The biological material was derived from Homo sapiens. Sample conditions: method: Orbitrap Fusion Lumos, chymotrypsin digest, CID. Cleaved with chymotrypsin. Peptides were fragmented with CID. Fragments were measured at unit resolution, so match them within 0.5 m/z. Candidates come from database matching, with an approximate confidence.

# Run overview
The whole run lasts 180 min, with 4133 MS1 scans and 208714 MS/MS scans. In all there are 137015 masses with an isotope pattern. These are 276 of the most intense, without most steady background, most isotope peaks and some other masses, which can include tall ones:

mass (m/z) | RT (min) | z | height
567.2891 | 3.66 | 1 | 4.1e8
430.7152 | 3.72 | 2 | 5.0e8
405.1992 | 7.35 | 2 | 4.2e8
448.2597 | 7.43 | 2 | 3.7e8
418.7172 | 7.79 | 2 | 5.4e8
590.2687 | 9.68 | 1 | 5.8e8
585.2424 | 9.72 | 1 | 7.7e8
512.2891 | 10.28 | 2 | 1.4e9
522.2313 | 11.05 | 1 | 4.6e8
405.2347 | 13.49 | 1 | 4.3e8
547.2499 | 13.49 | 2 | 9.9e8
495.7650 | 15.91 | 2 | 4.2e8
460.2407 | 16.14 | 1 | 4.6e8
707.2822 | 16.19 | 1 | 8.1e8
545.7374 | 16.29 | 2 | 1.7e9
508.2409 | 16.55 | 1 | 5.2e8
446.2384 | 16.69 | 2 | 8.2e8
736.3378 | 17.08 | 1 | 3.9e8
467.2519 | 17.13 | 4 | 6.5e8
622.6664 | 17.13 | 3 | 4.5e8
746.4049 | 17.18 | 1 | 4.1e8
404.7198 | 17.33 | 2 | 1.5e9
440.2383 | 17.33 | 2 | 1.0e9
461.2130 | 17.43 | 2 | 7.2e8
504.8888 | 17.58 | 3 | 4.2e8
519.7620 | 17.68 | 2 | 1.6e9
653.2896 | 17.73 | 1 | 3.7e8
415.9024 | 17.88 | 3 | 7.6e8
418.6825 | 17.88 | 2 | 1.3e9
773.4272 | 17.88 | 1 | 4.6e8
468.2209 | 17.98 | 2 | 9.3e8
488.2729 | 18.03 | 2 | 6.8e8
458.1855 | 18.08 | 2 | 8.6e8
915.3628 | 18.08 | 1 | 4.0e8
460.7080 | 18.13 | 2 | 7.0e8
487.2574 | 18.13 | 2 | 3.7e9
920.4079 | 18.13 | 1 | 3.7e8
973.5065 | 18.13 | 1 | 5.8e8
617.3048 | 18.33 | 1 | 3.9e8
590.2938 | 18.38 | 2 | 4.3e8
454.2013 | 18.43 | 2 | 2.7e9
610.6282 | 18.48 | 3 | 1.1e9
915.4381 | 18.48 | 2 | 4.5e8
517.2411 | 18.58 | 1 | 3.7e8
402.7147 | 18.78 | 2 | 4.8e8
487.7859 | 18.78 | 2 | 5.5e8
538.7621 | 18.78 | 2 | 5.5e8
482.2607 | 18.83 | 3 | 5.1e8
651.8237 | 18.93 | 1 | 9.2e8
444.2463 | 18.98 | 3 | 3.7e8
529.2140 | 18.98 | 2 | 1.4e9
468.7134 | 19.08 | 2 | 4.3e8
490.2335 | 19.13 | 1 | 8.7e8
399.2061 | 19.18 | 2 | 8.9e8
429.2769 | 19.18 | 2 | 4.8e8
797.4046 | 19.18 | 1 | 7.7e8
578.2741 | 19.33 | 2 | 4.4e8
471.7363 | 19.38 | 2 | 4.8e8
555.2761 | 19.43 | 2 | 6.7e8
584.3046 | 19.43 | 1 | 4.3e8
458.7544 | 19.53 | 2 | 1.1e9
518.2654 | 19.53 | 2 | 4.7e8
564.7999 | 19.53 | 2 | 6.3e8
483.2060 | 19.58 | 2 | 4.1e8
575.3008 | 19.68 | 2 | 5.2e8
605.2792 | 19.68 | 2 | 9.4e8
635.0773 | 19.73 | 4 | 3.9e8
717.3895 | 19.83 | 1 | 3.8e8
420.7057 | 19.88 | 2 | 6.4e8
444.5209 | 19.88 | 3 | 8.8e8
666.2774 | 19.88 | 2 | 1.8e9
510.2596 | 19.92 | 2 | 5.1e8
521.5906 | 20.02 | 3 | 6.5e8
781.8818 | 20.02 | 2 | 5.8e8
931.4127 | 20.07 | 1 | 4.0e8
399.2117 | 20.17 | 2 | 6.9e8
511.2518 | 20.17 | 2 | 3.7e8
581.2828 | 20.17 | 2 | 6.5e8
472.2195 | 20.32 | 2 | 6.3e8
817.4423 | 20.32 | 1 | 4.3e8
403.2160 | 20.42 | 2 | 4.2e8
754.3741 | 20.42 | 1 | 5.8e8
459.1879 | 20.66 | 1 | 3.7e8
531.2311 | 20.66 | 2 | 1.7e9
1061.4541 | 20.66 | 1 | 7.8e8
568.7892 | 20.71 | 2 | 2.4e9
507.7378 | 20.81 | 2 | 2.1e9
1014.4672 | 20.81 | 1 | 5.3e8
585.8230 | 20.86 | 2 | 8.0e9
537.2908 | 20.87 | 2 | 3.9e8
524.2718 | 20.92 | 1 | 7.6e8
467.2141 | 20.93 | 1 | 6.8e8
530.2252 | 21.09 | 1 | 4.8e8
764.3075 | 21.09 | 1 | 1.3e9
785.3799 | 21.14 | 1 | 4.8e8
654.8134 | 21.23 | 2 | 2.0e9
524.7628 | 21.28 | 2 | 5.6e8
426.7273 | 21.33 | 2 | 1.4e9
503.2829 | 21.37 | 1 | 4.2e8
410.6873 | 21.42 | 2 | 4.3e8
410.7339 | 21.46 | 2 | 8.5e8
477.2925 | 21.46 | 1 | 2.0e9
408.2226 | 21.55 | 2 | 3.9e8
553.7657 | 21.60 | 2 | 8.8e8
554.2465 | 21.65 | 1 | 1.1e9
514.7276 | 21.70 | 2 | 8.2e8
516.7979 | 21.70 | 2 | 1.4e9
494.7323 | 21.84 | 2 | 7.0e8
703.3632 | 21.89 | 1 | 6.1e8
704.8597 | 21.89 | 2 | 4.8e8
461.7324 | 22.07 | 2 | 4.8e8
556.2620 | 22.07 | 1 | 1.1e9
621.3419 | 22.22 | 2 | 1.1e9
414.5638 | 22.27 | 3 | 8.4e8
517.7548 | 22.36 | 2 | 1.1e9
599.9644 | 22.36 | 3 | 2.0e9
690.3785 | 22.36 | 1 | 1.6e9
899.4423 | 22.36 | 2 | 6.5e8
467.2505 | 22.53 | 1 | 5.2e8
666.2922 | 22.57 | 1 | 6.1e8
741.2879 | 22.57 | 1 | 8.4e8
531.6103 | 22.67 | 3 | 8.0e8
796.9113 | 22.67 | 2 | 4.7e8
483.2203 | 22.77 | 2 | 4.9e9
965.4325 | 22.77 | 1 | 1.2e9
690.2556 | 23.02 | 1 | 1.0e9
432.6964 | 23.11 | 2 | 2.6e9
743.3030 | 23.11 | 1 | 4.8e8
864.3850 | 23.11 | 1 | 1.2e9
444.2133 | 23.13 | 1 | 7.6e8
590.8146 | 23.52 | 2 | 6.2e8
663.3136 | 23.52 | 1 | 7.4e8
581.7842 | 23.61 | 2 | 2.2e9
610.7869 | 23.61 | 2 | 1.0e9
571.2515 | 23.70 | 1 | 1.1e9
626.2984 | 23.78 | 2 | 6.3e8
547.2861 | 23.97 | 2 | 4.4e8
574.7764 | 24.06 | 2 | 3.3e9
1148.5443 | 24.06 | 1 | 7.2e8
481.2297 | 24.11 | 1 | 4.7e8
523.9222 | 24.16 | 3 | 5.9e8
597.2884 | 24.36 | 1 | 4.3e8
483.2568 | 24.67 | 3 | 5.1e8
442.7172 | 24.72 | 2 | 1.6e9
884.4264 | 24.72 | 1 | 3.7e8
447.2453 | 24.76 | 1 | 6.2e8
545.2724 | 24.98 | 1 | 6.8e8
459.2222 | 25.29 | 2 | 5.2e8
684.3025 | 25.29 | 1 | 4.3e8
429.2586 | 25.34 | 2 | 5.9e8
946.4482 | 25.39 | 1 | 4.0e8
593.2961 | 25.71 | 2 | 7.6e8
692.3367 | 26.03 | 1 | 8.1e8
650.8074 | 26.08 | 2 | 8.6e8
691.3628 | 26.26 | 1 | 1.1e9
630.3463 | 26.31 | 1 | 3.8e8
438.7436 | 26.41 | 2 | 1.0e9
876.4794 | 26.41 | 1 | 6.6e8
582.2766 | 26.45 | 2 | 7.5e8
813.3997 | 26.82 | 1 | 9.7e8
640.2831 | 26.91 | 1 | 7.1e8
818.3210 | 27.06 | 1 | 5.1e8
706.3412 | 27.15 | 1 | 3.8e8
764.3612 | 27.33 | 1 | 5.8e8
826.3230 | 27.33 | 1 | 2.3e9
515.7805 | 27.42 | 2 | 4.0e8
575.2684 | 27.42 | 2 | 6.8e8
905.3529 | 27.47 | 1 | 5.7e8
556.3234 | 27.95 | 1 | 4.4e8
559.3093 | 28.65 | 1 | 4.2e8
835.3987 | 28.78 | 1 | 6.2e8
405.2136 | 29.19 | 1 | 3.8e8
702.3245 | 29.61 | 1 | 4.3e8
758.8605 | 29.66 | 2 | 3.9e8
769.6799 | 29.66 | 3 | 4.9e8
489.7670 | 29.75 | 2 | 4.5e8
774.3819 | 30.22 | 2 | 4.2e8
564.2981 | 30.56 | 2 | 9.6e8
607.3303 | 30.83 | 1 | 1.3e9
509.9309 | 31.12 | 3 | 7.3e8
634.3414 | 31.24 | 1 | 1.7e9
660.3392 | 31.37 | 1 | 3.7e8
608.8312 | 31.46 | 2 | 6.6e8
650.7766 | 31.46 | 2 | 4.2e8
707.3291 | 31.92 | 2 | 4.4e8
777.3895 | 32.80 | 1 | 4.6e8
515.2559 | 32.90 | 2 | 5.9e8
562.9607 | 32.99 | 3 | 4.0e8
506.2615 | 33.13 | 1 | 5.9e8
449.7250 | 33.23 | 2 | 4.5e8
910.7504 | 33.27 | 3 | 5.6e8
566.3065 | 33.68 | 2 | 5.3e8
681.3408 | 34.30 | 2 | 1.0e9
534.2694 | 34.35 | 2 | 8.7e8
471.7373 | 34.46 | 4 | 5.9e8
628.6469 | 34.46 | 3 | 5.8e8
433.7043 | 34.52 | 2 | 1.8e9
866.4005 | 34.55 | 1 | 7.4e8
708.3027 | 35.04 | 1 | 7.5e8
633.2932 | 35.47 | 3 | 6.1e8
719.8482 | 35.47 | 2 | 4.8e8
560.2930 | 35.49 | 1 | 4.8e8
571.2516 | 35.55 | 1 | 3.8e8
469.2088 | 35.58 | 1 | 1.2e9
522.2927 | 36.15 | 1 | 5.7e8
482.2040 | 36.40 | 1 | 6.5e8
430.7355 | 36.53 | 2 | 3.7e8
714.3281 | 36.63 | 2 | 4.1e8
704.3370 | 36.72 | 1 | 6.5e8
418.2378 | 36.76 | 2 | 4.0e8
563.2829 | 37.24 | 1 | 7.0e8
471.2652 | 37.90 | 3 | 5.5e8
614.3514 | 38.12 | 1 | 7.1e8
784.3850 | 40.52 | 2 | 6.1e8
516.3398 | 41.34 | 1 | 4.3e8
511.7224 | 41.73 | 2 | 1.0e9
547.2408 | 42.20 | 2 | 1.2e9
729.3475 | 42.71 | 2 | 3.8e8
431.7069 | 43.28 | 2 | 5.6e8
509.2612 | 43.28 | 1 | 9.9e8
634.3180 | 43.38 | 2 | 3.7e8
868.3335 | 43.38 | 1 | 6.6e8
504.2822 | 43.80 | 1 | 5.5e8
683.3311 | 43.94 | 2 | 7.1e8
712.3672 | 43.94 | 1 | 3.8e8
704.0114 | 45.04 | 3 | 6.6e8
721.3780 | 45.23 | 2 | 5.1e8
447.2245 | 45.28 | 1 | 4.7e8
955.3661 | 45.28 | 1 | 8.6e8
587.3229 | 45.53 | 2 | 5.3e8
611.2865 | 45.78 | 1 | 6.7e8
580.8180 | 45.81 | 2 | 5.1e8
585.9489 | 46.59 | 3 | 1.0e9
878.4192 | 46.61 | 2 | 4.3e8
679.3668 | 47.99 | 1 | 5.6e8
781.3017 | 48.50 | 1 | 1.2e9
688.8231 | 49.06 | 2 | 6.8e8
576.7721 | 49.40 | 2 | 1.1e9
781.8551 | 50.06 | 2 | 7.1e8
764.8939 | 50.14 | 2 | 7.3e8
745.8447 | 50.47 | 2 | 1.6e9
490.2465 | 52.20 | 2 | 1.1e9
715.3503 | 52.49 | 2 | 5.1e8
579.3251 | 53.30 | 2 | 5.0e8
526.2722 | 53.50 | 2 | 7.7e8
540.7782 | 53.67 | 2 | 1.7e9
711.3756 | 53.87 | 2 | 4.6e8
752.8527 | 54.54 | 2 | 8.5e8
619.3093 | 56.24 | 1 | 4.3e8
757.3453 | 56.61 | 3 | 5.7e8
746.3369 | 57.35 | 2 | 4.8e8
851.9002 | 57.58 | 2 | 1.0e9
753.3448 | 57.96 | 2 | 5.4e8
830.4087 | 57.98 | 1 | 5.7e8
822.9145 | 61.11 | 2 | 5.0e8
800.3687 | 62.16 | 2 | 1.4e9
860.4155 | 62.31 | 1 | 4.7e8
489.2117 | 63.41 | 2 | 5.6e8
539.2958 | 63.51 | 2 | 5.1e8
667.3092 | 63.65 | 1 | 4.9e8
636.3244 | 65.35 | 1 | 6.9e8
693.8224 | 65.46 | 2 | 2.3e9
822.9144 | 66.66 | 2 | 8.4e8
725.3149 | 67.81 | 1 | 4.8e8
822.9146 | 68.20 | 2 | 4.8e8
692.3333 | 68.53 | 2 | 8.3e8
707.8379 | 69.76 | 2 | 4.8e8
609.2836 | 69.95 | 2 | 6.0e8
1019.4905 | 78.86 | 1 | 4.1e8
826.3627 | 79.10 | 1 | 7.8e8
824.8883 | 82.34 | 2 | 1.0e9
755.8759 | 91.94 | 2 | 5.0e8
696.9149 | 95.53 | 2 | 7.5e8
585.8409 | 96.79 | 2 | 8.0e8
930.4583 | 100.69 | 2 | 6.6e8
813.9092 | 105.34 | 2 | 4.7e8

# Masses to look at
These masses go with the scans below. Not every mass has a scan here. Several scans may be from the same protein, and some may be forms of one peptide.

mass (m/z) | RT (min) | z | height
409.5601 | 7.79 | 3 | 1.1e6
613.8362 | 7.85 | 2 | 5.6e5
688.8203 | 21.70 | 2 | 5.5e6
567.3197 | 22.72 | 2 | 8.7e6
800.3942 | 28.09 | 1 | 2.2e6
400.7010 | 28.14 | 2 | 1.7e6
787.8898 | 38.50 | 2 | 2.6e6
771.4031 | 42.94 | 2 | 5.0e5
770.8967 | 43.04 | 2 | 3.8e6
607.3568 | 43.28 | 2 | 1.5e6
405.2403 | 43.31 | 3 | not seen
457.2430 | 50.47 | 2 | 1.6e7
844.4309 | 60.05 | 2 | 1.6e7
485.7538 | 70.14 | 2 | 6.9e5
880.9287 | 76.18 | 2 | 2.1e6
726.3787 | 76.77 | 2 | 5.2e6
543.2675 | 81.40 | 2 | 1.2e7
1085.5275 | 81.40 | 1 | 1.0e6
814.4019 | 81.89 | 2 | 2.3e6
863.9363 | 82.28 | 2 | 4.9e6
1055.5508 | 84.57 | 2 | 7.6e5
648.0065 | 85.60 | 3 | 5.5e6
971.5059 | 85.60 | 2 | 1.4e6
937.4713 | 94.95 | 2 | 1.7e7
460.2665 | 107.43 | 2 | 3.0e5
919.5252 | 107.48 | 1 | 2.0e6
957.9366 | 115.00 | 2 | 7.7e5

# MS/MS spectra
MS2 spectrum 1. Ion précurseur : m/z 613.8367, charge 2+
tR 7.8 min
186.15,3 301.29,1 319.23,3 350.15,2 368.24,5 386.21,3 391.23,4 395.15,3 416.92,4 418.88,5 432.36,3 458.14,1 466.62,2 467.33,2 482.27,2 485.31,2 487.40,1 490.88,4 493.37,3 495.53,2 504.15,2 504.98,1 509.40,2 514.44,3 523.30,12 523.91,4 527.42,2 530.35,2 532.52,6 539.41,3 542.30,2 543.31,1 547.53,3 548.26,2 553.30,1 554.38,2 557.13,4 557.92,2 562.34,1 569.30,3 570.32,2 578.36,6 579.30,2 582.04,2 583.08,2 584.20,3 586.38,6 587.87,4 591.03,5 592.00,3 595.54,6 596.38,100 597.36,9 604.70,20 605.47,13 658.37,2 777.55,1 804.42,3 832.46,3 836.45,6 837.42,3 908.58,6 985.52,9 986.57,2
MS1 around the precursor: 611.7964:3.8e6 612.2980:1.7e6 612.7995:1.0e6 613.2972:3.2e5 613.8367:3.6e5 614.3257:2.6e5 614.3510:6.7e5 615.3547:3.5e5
Peak identities: y2 (319.23) | y3 (432.36) | y4 (569.30) | y9 (985.52) | y9++ (493.37) | b4 (386.21) | b7 (658.37) | b9 (908.58) | b10++ (523.30) | b4-H2O (368.24) | parent-H2O++ (604.70) | y9 iso1 (986.57)
Best candidate: LKGSGSKHLHY (confidence 99%)

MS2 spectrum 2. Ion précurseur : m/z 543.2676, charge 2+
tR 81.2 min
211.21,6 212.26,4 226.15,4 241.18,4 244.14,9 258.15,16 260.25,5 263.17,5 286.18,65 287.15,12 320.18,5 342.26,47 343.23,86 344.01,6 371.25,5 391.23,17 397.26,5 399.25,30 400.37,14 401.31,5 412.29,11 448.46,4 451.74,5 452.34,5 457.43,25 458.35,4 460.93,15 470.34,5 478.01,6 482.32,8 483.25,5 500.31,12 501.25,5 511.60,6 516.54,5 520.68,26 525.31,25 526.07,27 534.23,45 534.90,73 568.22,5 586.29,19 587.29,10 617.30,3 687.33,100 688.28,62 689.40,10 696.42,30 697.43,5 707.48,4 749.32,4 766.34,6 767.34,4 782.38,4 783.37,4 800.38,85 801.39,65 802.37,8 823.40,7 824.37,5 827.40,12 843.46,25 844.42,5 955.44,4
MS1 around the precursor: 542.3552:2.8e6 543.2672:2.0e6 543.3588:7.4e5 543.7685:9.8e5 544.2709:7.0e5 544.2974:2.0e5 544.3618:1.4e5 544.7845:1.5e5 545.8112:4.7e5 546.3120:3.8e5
Peak identities: y2 (263.17) | y3 (320.18) | y5 (586.29) | y6 (687.33) | y7 (800.38) | b3 (286.18) | b4 (399.25) | b5 (500.31) | b7 (766.34) | b8 (823.40) | b8++ (412.29) | b9++ (460.93) | y5-H2O (568.22) | y7-H2O (782.38) | b5-H2O (482.32) | a3 (258.15) | a4 (371.25) | y8++ or y4 (457.43) | parent-H2O++ (534.23) | b5 iso1 (501.25) | b7 iso1 (767.34)
Best candidate: DGLLTEHGPF (confidence 99%)

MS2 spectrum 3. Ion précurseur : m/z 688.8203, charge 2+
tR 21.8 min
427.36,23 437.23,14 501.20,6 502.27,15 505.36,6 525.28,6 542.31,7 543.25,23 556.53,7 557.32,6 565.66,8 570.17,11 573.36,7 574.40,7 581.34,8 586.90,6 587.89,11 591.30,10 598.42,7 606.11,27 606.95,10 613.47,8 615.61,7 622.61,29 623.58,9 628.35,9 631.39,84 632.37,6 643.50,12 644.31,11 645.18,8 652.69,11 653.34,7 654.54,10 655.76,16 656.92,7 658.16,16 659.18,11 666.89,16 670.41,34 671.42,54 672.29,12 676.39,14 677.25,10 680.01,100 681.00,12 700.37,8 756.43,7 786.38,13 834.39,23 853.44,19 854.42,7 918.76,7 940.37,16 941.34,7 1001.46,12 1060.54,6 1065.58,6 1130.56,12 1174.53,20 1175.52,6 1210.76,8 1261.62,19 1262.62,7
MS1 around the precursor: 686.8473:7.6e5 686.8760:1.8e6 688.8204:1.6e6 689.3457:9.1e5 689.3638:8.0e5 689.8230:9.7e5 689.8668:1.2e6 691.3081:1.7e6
Peak identities: y5 (543.25) | y6 (658.16) | y7 (786.38) | y9 (1001.46) | y9++ (501.20) | y10 (1130.56) | y10++ (565.66) | b5 (591.30) | b7 (834.39) | b9 (1060.54) | b10 (1174.53) | b10++ (587.89) | b11 (1261.62) | b11++ (631.39) | y5-H2O (525.28) | b5-H2O (573.36) | parent-H2O++ (680.01) | b10 iso1 (1175.52) | b11 iso1 (1262.62)
Best candidate: FVESQKDPENSP (confidence 99%)

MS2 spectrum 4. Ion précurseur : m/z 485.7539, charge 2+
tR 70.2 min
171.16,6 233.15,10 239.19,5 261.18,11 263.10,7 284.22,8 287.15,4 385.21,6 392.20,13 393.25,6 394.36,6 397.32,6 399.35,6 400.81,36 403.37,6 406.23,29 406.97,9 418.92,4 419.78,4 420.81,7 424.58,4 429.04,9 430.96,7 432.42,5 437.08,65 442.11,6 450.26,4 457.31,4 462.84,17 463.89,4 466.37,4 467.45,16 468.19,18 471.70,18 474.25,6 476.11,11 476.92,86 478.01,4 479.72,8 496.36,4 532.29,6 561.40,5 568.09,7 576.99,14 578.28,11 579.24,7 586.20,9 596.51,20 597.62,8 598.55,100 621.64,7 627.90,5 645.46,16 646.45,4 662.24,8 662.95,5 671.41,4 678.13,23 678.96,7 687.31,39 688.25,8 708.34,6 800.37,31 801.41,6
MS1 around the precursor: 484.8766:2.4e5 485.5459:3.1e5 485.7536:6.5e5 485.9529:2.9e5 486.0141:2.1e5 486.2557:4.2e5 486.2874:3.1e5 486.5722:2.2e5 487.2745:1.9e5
Compared with scan 2, the neutral mass is about 115.03 Da lighter. Recurring here: scan 2's y2, y5, y6 and y7. Shifted by that mass: scan 2's b3 to 171.16 (b2 here), b4 to 284.22 (b3 here), b5 to 385.21 (b4 here), b8 to 708.34 (b7 here).
Peak identities: y2 (263.10) | y5 (586.20) | y6 (687.31) | y7 (800.37) | y7++ (400.81) | b2 (171.16) | b3 (284.22) | b4 (385.21) | b7 (708.34) | b5-H2O (496.36) | parent-H2O++ (476.92) | y6 iso1 (688.25) | y7 iso1 (801.41)
Best candidate: GLLTEHGPF (confidence 99%)

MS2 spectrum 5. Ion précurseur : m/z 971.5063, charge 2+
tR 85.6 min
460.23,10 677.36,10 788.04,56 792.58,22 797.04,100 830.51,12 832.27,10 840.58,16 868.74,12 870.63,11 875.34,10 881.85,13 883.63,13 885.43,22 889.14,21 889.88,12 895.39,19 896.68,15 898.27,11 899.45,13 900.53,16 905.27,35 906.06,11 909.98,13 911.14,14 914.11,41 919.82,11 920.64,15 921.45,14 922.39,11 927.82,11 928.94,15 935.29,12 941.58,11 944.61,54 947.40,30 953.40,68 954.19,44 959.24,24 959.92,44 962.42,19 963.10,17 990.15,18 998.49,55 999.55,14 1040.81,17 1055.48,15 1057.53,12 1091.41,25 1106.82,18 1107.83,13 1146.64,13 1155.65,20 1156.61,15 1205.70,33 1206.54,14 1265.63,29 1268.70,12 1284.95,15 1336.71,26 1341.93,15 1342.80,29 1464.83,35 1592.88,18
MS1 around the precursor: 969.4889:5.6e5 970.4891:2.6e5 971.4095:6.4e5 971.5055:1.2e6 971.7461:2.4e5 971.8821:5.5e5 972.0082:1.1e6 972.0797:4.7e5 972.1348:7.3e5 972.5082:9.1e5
Peak identities: y6 (677.36) | y9 (944.61) | y10 (1057.53) | y14++ (792.58) | y16++ (914.11) | b7 (885.43) | b8 (998.49) | b11 (1265.63) | b12 (1336.71) | b13 (1464.83) | b14 (1592.88) | b14++ (797.04) | b16++ (889.14) | y8-NH3 (830.51) | a4 or y4-H2O (460.23) | parent-H2O++ (962.42) | b8 iso1 (999.55)
Best candidate: DQDEIQRLPGLAKQPSF (confidence 99%)

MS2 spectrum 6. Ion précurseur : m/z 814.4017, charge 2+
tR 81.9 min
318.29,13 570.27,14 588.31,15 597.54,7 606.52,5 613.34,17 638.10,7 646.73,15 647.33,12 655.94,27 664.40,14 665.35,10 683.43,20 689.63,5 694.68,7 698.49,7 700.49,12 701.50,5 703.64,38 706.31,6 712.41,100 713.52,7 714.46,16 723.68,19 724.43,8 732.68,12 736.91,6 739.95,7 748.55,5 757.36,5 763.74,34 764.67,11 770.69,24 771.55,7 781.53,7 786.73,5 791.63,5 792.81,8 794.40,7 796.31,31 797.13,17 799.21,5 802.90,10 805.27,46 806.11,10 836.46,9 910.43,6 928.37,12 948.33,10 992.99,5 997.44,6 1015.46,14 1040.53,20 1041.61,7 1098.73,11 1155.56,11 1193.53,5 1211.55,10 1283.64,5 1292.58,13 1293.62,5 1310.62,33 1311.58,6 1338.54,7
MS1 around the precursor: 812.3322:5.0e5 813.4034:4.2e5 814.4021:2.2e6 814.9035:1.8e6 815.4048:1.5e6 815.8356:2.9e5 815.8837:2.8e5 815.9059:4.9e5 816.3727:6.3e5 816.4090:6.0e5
Peak identities: y2 (318.29) | y5 (613.34) | y6 (700.49) | y9 (1040.53) | y10 (1155.56) | y11 (1283.64) | y12++ (706.31) | b5 (588.31) | b8 (928.37) | b9 (1015.46) | b11 (1211.55) | b12 (1310.62) | b12++ (655.94) | b13++ (712.41) | y6-NH3 (683.43) | b5-H2O (570.27) | b7-H2O (796.31) | b8-H2O (910.43) | b9-H2O (997.44) | b11-H2O (1193.53) | b12-H2O (1292.58) | parent-H2O++ (805.27) | y6 iso1 (701.50) | b7-H2O iso1 (797.13) | y9 iso1 (1041.61) | b12 iso1 (1311.58)
Best candidate: ESQKDPENSPVVLW (confidence 99%)

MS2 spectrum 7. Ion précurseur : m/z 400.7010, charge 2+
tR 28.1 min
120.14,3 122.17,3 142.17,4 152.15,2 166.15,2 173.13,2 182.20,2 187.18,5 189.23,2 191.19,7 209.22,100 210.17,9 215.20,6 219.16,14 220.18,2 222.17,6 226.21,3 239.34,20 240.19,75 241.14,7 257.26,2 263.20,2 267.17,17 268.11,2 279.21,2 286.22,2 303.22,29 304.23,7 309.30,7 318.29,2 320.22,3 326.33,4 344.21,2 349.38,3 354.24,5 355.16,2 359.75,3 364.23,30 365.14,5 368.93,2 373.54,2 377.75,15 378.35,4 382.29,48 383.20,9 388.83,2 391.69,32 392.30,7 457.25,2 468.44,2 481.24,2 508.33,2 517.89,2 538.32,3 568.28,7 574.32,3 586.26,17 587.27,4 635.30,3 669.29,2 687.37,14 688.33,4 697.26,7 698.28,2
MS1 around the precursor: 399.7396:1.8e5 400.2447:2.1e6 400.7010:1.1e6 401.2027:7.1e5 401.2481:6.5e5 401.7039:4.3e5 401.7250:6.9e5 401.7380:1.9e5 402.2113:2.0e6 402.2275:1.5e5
Compared with scan 4, this peptide measures about 170.11 Da lighter. Recurring here: scan 4's y2, y5 and y6. Shifted by that mass: that scan's b4 to 215.20 (b2 here), b7 to 538.32 (b5 here).
Peak identities: y1 (166.15) | y2 (263.20) | y3 (320.22) | y5 (586.26) | y6 (687.37) | b2 (215.20) | b4 (481.24) | b5 (538.32) | b6 (635.30) | y3-NH3 (303.22) | y5-H2O (568.28) | y6-H2O (669.29) | b3-H2O (326.33) | a2 (187.18) | parent-H2O++ (391.69) | imm F (120.14) | y5 iso1 (587.27) | y6 iso1 (688.33)
Best candidate: LTEHGPF (confidence 99%)

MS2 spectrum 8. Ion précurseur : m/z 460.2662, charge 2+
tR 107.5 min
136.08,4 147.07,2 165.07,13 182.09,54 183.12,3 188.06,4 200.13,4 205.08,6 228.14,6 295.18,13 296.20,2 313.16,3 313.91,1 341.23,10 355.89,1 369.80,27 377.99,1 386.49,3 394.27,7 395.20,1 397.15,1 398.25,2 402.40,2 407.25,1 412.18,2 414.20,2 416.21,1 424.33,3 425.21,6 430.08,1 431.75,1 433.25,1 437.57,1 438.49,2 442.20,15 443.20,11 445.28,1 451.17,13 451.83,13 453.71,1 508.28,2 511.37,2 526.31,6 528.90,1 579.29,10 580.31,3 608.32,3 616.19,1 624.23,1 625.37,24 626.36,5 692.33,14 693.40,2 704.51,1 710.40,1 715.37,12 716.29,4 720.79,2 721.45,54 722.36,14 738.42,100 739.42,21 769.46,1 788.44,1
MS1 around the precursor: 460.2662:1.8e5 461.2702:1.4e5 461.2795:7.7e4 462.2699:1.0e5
Peak identities: y1 (182.09) | y2 (295.18) | y5 (579.29) | y6 (692.33) | b2 (228.14) | b3 (341.23) | b4 (412.18) | b5 (526.31) | b6 (625.37) | b7 (738.42) | y1-NH3 (165.07) | b6-NH3 (608.32) | b7-NH3 (721.45) | a2 (200.13) | a3 (313.16) | parent-H2O++ (451.17) | imm Y (136.08) | y5 iso1 (580.31) | b6 iso1 (626.36) | y6 iso1 (693.40) | b7-NH3 iso1 (722.36) | b7 iso1 (739.42)
Best candidate: NLIANVLY (confidence 99%)

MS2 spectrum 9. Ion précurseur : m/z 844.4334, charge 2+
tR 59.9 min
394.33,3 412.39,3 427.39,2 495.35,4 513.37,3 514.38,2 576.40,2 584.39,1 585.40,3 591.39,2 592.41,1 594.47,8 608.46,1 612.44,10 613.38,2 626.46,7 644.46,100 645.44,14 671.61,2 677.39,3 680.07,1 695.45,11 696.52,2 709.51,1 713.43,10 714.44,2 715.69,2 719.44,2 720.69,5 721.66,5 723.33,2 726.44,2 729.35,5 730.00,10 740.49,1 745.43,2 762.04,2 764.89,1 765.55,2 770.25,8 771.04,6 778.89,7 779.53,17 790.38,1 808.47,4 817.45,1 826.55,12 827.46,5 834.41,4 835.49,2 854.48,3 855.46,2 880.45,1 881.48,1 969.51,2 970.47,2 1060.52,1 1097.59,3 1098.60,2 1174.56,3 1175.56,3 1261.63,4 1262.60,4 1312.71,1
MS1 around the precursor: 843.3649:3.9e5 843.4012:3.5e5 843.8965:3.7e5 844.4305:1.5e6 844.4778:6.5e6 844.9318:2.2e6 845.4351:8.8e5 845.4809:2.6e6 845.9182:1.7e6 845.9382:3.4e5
Against scan 3, the neutral mass is about 311.23 Da heavier. The peaks in common include that scan's b5, b7, b10 and b11. Moved by the same mass: scan 3's y5 to 854.48 (y8 here), y6 to 969.51 (y9 here), y7 to 1097.59 (y10 here).
Peak identities: y4 (427.39) | y8 (854.48) | y9 (969.51) | y10 (1097.59) | b5 (591.39) | b6 (719.44) | b7 (834.41) | b10 (1174.56) | b11 (1261.63) | b5 iso1 (592.41) | y8 iso1 (855.46) | y9 iso1 (970.47) | y10 iso1 (1098.60) | b11 iso1 (1262.60)
Best candidate: FVESQKDPENSPVVL (confidence 99%)

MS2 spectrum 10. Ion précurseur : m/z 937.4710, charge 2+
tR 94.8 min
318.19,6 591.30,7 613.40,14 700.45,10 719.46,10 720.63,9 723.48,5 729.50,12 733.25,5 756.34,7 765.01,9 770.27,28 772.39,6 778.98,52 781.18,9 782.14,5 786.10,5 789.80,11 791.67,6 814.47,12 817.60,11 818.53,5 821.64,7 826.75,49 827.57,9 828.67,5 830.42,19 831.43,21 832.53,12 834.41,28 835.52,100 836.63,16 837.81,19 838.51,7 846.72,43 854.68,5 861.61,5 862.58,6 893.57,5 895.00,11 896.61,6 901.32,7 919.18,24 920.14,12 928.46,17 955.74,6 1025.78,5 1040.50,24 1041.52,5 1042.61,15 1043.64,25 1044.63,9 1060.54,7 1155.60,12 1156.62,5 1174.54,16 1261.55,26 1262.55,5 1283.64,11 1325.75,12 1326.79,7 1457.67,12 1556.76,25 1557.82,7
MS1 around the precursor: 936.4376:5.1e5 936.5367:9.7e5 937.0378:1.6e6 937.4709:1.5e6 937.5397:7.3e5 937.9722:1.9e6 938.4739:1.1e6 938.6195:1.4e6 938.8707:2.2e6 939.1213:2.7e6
Relative to scan 9, the neutral mass is about 186.08 Da heavier. Shared peaks include scan 9's b5, b6, b7, b10 and b11. Shifted by that mass: that scan's y4 to 613.40 (y5 here), y8 to 1040.50 (y9 here), y9 to 1155.60 (y10 here), y10 to 1283.64 (y11 here).
Peak identities: y2 (318.19) | y5 (613.40) | y6 (700.45) | y7 (814.47) | y9 (1040.50) | y10 (1155.60) | y11 (1283.64) | b5 (591.30) | b6 (719.46) | b7 (834.41) | b9 (1060.54) | b10 (1174.54) | b11 (1261.55) | b13 (1457.67) | b13++ (729.50) | b14 (1556.76) | b14++ (778.98) | b15++ (835.52) | parent-H2O++ (928.46) | y9 iso1 (1041.52) | b11 iso1 (1262.55) | b14 iso1 (1557.82)
Best candidate: FVESQKDPENSPVVLW (confidence 99%)

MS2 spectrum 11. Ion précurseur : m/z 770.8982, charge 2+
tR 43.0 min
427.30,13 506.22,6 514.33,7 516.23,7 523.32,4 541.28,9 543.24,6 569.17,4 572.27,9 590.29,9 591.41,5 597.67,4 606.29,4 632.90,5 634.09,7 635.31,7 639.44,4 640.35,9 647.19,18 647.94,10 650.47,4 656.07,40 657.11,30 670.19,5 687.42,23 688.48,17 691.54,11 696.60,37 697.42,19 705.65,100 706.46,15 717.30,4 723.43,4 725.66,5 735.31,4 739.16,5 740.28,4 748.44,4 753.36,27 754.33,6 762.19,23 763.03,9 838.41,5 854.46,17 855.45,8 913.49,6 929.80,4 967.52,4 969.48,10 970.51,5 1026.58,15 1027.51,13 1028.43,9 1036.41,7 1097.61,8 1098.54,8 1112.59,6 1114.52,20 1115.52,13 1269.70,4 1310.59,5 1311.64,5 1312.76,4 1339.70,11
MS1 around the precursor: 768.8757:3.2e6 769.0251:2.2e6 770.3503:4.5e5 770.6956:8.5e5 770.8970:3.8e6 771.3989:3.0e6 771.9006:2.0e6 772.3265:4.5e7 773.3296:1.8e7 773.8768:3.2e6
Compared with scan 9, the neutral mass is about 147.07 Da lighter. The peaks in common include scan 9's y4, y8, y9 and y10. Moved by the same mass: scan 9's b6 to 572.27 (b5 here), b7 to 687.42 (b6 here), b10 to 1027.51 (b9 here), b11 to 1114.52 (b10 here).
Peak identities: y4 (427.30) | y5 (514.33) | y8 (854.46) | y9 (969.48) | y10 (1097.61) | b5 (572.27) | b6 (687.42) | b8 (913.49) | b9 (1027.51) | b10 (1114.52) | b12 (1310.59) | b12++ (656.07) | b13++ (705.65) | b13-H2O++ (696.60) | parent-H2O++ (762.19) | y8 iso1 (855.45) | y9 iso1 (970.51) | b9 iso1 (1028.43) | b10 iso1 (1115.52)
Best candidate: VESQKDPENSPVVL (confidence 99%)

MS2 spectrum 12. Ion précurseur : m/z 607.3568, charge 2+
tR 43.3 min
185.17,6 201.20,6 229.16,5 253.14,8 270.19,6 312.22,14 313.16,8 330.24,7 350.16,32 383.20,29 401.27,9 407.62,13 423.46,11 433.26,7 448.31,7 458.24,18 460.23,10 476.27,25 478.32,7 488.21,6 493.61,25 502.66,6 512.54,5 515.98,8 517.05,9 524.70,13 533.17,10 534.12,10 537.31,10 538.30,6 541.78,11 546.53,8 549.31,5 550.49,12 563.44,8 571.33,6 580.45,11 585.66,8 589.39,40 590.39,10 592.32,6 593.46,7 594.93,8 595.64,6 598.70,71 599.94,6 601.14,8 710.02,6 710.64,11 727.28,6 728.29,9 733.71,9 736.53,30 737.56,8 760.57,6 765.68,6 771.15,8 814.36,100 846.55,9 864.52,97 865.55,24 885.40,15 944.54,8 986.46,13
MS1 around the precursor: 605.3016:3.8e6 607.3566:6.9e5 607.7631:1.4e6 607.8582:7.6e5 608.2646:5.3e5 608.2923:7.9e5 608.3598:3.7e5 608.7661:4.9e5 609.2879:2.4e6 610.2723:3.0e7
Relative to scan 5, this peptide measures about 728.30 Da lighter. The peaks in common include that scan's y9. Shifted by that mass: that scan's b8 to 270.19 (b2 here), b11 to 537.31 (b5 here), b13 to 736.53 (b7 here), b14 to 864.52 (b8 here).
Peak identities: y3 (350.16) | y4 (478.32) | y9 (944.54) | b2 (270.19) | b5 (537.31) | b7 (736.53) | b8 (864.52) | y4-H2O (460.23) | b8-H2O (846.55) | parent-H2O++ (598.70) | b7 iso1 (737.56) | b8 iso1 (865.55)
Best candidate: RLPGLAKQPSF (confidence 99%)

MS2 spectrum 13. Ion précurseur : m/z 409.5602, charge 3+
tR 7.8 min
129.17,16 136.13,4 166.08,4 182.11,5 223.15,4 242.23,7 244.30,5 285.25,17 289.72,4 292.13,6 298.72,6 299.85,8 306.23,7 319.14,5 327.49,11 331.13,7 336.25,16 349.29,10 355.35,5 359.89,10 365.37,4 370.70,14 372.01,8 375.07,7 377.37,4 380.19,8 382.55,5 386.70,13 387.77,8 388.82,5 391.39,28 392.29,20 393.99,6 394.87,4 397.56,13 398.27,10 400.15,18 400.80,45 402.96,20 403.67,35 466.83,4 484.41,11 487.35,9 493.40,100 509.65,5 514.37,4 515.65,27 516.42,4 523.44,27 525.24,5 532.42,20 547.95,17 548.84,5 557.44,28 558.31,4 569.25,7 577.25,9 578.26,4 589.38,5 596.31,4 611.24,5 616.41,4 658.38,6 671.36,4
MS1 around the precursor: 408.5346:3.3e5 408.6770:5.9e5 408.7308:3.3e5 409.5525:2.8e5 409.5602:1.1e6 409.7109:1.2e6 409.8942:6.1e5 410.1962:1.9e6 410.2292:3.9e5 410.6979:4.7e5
Same neutral mass as scan 1, at another charge and at about the same time. The peaks in common include scan 1's b7, b10++, y2, y4 and y9++.
Peak identities: y1 (182.11) | y2 (319.14) | y4 (569.25) | y4++ (285.25) | y9++ (493.40) | y10++ (557.44) | b2 (242.23) | b7 (658.38) | b8++ (398.27) | b10++ (523.44) | y9-H2O++ (484.41) | y5++ or b10+++ (349.29) | parent-H2O+++ (403.67) | imm Y (136.13)
Best candidate: LKGSGSKHLHY (confidence 99%)

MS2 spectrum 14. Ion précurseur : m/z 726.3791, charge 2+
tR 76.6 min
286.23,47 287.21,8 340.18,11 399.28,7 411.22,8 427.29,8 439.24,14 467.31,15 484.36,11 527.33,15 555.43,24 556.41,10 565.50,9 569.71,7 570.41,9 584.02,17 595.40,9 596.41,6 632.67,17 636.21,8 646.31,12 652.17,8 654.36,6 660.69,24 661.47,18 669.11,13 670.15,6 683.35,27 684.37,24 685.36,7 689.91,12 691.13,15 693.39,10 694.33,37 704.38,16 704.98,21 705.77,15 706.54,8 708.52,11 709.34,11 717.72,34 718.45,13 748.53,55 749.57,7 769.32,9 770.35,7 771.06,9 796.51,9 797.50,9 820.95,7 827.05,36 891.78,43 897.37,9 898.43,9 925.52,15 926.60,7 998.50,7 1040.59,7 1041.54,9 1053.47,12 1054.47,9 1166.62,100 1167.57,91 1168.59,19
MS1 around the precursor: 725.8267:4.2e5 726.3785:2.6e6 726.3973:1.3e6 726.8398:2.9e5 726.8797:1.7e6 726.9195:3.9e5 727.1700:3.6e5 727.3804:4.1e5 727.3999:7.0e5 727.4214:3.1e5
Peak identities: y3 (286.23) | y4 (399.28) | y5 (555.43) | y6 (683.35) | y7 (796.51) | y8 (925.52) | y9 (1040.59) | y12++ (691.13) | b5 (527.33) | b7 (769.32) | b8 (897.37) | b9 (1053.47) | b10 (1166.62) | b10++ (584.02) | parent-H2O++ (717.72) | y5 iso1 (556.41) | y8 iso1 (926.60) | b9 iso1 (1054.47) | b10 iso1 (1167.57)
Best candidate: APDQDEIQRLPGL (confidence 99%)

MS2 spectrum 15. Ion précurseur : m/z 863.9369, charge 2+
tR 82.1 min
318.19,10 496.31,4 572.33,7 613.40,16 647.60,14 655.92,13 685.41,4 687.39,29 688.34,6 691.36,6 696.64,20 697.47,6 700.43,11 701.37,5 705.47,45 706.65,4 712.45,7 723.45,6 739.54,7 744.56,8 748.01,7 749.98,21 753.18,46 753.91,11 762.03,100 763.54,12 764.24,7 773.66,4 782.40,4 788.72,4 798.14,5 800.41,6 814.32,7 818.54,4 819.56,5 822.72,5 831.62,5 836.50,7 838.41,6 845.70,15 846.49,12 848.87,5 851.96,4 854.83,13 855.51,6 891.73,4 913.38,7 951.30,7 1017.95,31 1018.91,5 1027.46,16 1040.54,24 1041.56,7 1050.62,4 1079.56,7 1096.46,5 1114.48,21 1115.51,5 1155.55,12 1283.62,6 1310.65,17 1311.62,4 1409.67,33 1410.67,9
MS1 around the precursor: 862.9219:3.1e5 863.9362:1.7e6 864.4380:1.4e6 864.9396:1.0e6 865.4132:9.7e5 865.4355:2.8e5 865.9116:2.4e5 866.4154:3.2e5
Against scan 6, this peptide measures about 99.07 Da heavier. Shared peaks include scan 6's y2, y5, y6, y9, y10 and y11. Shifted by that mass: scan 6's b5 to 687.39 (b6 here), b8 to 1027.46 (b9 here), b9 to 1114.48 (b10 here), b11 to 1310.65 (b12 here), b12 to 1409.67 (b13 here).
Peak identities: y2 (318.19) | y5 (613.40) | y6 (700.43) | y9 (1040.54) | y10 (1155.55) | y11 (1283.62) | y13++ (749.98) | b5 (572.33) | b6 (687.39) | b8 (913.38) | b9 (1027.46) | b10 (1114.48) | b12 (1310.65) | b12++ (655.92) | b13 (1409.67) | b13++ (705.47) | b14++ (762.03) | b10-H2O (1096.46) | parent-H2O++ (854.83) | b6 iso1 (688.34) | y6 iso1 (701.37) | y9 iso1 (1041.56) | b10 iso1 (1115.51) | b12 iso1 (1311.62) | b13 iso1 (1410.67)
Best candidate: VESQKDPENSPVVLW (confidence 99%)

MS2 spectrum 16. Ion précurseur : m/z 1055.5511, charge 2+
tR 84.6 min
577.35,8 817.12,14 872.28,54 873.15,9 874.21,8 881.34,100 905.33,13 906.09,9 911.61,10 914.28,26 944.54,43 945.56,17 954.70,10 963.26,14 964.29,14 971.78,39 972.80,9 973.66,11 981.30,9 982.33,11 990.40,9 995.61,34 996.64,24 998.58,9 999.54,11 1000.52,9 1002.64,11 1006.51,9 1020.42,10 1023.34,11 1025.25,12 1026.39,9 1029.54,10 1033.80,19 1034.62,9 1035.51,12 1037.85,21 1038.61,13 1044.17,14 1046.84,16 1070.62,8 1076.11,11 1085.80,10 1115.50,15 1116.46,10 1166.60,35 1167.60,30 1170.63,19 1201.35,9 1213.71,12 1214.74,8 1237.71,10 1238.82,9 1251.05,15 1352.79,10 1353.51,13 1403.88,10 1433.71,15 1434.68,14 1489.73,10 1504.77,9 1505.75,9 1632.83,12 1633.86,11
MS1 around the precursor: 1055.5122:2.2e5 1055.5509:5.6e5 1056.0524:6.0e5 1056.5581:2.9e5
Compared with scan 5, the neutral mass is about 168.09 Da heavier. Shared peaks include that scan's y9 and y16++. Shifted by that mass, divided by the ion's charge: that scan's b8 to 1166.60 (b10 here), b11 to 1433.71 (b13 here), b12 to 1504.77 (b14 here), b13 to 1632.83 (b15 here), b14++ to 881.34 (b16++ here).
Peak identities: y9 (944.54) | y11 (1213.71) | y16++ (914.28) | y17++ (971.78) | b10 (1166.60) | b13 (1433.71) | b14 (1504.77) | b15 (1632.83) | b16++ (881.34) | b9-H2O (1035.51) | parent-H2O++ (1046.84) | y9 iso1 (945.56) | b10 iso1 (1167.60) | y11 iso1 (1214.74) | b13 iso1 (1434.68) | b14 iso1 (1505.75) | b15 iso1 (1633.86)
Best candidate: APDQDEIQRLPGLAKQPSF (confidence 99%)

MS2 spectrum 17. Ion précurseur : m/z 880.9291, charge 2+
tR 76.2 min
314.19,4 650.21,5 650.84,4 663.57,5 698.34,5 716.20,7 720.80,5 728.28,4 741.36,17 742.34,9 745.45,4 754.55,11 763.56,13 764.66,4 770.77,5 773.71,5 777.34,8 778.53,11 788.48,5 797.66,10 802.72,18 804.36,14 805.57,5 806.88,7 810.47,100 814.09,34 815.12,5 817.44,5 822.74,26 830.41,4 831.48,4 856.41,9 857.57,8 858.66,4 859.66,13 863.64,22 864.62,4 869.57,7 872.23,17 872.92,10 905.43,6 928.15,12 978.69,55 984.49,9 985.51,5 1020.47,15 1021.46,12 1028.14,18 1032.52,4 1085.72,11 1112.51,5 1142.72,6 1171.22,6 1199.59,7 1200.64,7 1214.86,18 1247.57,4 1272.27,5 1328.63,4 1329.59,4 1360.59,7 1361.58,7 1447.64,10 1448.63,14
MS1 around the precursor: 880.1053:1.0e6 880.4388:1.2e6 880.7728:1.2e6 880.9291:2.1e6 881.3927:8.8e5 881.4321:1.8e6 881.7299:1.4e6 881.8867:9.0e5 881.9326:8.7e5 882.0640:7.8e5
Peak identities: y3 (314.19) | y7 (741.36) | y8 (856.41) | y9 (984.49) | y10 (1112.51) | y11 (1199.59) | y12 (1328.63) | b6 (777.34) | b7 (905.43) | b8 (1020.47) | b11 (1360.59) | b12 (1447.64) | parent-H2O++ (872.23) | y7 iso1 (742.34) | y9 iso1 (985.51) | b8 iso1 (1021.46) | y12 iso1 (1329.59) | b11 iso1 (1361.58)
Best candidate: WFVESQKDPENSPVV (confidence 99%)

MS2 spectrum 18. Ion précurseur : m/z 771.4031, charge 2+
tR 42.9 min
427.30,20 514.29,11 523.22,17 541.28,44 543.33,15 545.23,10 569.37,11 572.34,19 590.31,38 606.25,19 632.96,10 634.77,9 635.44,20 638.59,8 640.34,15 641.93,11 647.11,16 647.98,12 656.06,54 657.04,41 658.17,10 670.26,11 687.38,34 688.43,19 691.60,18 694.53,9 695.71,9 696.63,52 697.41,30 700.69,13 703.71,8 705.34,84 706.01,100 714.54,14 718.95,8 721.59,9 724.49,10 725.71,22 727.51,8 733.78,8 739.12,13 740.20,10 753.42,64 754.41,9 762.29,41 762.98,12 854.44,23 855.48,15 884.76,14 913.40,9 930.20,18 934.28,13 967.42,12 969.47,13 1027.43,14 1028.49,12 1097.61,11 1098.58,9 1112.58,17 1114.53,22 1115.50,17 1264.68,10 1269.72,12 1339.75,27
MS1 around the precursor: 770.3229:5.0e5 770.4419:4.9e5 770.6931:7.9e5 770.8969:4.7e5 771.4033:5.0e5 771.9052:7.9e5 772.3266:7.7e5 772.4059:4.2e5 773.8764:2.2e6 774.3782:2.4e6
Peak identities: y4 (427.30) | y5 (514.29) | y8 (854.44) | y9 (969.47) | y10 (1097.61) | y13++ (721.59) | b5 (572.34) | b6 (687.38) | b8 (913.40) | b9 (1027.43) | b10 (1114.53) | b12++ (656.06) | b13++ (705.34) | b6-NH3 (670.26) | parent-H2O++ (762.29) | b6 iso1 (688.43) | y8 iso1 (855.48) | b9 iso1 (1028.49) | y10 iso1 (1098.58) | b10 iso1 (1115.50)
Best candidate: VESQKDPENSPVVL picked at isotope +1 (confidence 90%)

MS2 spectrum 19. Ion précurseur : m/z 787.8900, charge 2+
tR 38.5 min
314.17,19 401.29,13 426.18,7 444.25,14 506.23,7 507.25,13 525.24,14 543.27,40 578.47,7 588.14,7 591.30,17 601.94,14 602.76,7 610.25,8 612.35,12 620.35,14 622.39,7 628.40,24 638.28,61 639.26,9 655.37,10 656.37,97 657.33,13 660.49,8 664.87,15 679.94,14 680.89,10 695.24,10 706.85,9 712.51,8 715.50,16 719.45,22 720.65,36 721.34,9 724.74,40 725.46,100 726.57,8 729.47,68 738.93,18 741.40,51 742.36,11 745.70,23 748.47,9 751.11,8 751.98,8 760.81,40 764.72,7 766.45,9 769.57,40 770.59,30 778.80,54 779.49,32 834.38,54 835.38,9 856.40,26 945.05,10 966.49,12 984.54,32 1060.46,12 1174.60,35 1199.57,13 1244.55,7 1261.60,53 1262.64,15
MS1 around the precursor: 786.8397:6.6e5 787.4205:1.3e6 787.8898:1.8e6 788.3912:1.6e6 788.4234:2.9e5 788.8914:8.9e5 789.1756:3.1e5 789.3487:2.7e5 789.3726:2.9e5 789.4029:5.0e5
Relative to scan 9, this peptide measures about 113.09 Da lighter. Shared peaks include scan 9's b5, b6, b7, b10 and b11. Moved by the same mass: scan 9's y4 to 314.17 (y3 here), y8 to 741.40 (y7 here), y9 to 856.40 (y8 here), y10 to 984.54 (y9 here).
Peak identities: y3 (314.17) | y4 (401.29) | y7 (741.40) | y8 (856.40) | y9 (984.54) | y11 (1199.57) | y12++ (664.87) | b5 (591.30) | b6 (719.45) | b7 (834.38) | b9 (1060.46) | b10 (1174.60) | b11 (1261.60) | b12++ (679.94) | b13++ (729.47) | y9-H2O (966.49) | b11-NH3 (1244.55) | parent-H2O++ (778.80) | y7 iso1 (742.36) | b7 iso1 (835.38) | b11 iso1 (1262.64)
Best candidate: FVESQKDPENSPVV (confidence 99%)

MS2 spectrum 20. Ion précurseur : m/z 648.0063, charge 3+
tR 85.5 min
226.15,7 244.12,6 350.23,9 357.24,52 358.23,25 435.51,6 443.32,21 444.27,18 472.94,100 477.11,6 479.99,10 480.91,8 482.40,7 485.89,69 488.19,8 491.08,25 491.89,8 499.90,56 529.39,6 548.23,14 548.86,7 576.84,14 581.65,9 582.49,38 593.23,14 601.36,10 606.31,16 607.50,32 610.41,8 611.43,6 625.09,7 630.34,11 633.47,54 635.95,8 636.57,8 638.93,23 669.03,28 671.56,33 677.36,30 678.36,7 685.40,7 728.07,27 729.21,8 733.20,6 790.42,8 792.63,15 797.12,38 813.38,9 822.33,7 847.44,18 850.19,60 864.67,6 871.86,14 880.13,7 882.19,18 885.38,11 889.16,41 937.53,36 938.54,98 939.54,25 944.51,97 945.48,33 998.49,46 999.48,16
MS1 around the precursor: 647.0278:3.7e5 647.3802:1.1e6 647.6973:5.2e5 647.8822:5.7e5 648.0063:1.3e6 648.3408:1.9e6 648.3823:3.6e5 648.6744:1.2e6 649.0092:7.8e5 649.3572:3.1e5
Same neutral mass as scan 5, at another charge and at about the same time. Recurring here: that scan's b7, b8, b14++, b16++, y6, y9 and y14++.
Peak identities: y3 (350.23) | y5 (606.31) | y6 (677.36) | y7 (790.42) | y8 (847.44) | y9 (944.51) | y9++ (472.94) | y10++ (529.39) | y11++ (607.50) | y12++ (671.56) | y13++ (728.07) | y13+++ (485.89) | y14++ (792.63) | y15++ (850.19) | b2 (244.12) | b4 (488.19) | b5 (601.36) | b7 (885.38) | b7++ (443.32) | b8 (998.49) | b8++ (499.90) | b9++ (548.23) | b10++ (576.84) | b11++ (633.47) | b12++ (669.03) | b13++ (733.20) | b14++ (797.12) | b16++ (889.16) | b16+++ (593.23) | b2-H2O (226.15) | b16-H2O++ (880.13) | y6 iso1 (678.36) | y9 iso1 (945.48) | b8 iso1 (999.48)
Best candidate: DQDEIQRLPGLAKQPSF (confidence 99%)

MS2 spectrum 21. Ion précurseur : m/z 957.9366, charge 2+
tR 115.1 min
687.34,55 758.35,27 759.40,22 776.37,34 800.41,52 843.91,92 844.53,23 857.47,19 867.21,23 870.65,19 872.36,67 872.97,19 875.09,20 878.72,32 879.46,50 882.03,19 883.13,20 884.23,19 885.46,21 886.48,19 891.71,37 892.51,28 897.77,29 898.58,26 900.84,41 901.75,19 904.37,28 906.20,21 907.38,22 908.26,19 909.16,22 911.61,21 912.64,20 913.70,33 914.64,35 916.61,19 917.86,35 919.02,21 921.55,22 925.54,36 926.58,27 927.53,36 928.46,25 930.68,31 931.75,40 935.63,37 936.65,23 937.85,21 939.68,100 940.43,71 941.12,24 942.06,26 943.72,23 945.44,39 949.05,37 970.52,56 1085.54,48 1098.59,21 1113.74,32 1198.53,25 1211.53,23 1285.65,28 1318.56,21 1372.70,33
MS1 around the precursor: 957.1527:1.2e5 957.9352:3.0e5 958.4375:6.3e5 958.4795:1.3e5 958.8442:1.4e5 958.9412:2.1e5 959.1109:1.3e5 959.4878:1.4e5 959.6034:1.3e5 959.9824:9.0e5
Peak identities: y6 (687.34) | y7 (800.41) | y9 (970.52) | y10 (1085.54) | y11 (1198.53) | y12 (1285.65) | y13 (1372.70) | y16++ (843.91) | y17++ (872.36) | y18++ (900.84) | b10 (945.44) | b13-NH3 (1211.53) | parent-H2O++ (949.05)
Best candidate: NGGPGC[Carbamidomethyl]SSLDGLLTEHGPF (confidence 99%)

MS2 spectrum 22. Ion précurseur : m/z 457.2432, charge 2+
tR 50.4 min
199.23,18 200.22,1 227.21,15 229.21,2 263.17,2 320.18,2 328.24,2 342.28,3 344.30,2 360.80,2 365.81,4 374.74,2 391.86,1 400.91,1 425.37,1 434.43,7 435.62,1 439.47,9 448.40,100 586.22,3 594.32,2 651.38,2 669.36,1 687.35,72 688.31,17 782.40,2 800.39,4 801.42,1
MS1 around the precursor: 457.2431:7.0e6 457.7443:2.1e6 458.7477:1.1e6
Against scan 4, the neutral mass is about 57.02 Da lighter. The peaks in common include scan 4's y2, y5, y6 and y7. Shifted by that mass: scan 4's b3 to 227.21 (b2 here), b7 to 651.38 (b6 here).
Peak identities: y2 (263.17) | y3 (320.18) | y5 (586.22) | y6 (687.35) | y6++ (344.30) | y7 (800.39) | b2 (227.21) | b5 (594.32) | b6 (651.38) | b7-H2O++ (365.81) | a2 (199.23) | parent-H2O++ (448.40) | y6 iso1 (688.31) | y7 iso1 (801.42)
Best candidate: LLTEHGPF (confidence 99%)

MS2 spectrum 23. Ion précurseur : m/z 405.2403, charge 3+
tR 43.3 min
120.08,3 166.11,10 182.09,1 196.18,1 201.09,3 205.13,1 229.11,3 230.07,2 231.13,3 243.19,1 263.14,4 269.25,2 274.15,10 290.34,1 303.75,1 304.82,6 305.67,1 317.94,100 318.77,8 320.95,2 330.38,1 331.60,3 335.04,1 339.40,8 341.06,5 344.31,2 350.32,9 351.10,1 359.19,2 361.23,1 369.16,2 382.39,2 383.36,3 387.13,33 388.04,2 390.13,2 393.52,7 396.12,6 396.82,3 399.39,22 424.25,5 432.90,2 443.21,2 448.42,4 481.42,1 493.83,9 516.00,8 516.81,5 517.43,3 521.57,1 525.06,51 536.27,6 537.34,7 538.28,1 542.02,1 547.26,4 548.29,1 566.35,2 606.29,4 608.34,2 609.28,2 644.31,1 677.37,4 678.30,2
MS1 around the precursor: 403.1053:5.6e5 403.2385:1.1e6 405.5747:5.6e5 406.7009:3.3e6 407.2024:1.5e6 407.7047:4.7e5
Relative to scan 20, this peptide measures about 728.30 Da lighter. Shared peaks include scan 20's y5 and y6. Shifted by that mass, divided by the ion's charge: scan 20's b12++ to 304.82 (b6++ here), b14++ to 432.90 (b8++ here), b16++ to 525.06 (b10++ here).
Peak identities: y1 (166.11) | y5 (606.29) | y6 (677.37) | b5 (537.34) | b6++ (304.82) | b8++ (432.90) | b10++ (525.06) | b10-H2O++ (516.00) | y3 or b10+++ (350.32) | parent-H2O+++ (399.39) | imm F (120.08) | b5 iso1 (538.28) | y6 iso1 (678.30)
Best candidate: RLPGLAKQPSF (confidence 99%)

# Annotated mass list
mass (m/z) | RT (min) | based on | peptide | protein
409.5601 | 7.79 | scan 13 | LKGSGSKHLHY | CTSA
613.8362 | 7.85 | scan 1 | LKGSGSKHLHY | CTSA
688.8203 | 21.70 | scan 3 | FVESQKDPENSP | CTSA
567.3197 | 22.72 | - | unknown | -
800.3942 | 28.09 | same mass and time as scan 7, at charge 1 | LTEHGPF | CTSA
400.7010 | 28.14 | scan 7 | LTEHGPF | CTSA
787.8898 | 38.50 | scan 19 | FVESQKDPENSPVV | CTSA
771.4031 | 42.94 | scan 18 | VESQKDPENSPVVL picked at isotope +1 | CTSA
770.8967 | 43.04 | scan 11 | VESQKDPENSPVVL | CTSA
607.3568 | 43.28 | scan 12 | RLPGLAKQPSF | CTSA
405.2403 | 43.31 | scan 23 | RLPGLAKQPSF | CTSA
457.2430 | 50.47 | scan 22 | LLTEHGPF | CTSA
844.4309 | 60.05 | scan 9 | FVESQKDPENSPVVL | CTSA
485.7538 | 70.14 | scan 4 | GLLTEHGPF | CTSA
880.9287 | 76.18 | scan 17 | WFVESQKDPENSPVV | CTSA
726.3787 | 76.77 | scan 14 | APDQDEIQRLPGL | CTSA
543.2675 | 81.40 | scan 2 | DGLLTEHGPF | CTSA
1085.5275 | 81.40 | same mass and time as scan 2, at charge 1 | DGLLTEHGPF | CTSA
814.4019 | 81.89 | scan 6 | ESQKDPENSPVVLW | CTSA
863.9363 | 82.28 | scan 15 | VESQKDPENSPVVLW | CTSA
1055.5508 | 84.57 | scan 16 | APDQDEIQRLPGLAKQPSF | CTSA
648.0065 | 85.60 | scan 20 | DQDEIQRLPGLAKQPSF | CTSA
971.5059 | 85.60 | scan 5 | DQDEIQRLPGLAKQPSF | CTSA
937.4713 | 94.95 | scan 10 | FVESQKDPENSPVVLW | CTSA
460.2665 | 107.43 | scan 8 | NLIANVLY | CTSA
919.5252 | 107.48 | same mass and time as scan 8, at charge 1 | NLIANVLY | CTSA
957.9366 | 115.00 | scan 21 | NGGPGC[Carbamidomethyl]SSLDGLLTEHGPF | CTSA

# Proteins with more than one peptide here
- Scans 1, 2, 3, 4, 5, 6, 7, 8, 9, 10, 11, 12, 13, 14, 15, 16, 17, 18, 19, 20, 21, 22 and 23: 19 peptides of Lysosomal protective protein (CTSA, P10619). These scans cover residues 29-47, 54-81, 83-101 and 118-125 of its 480 residues.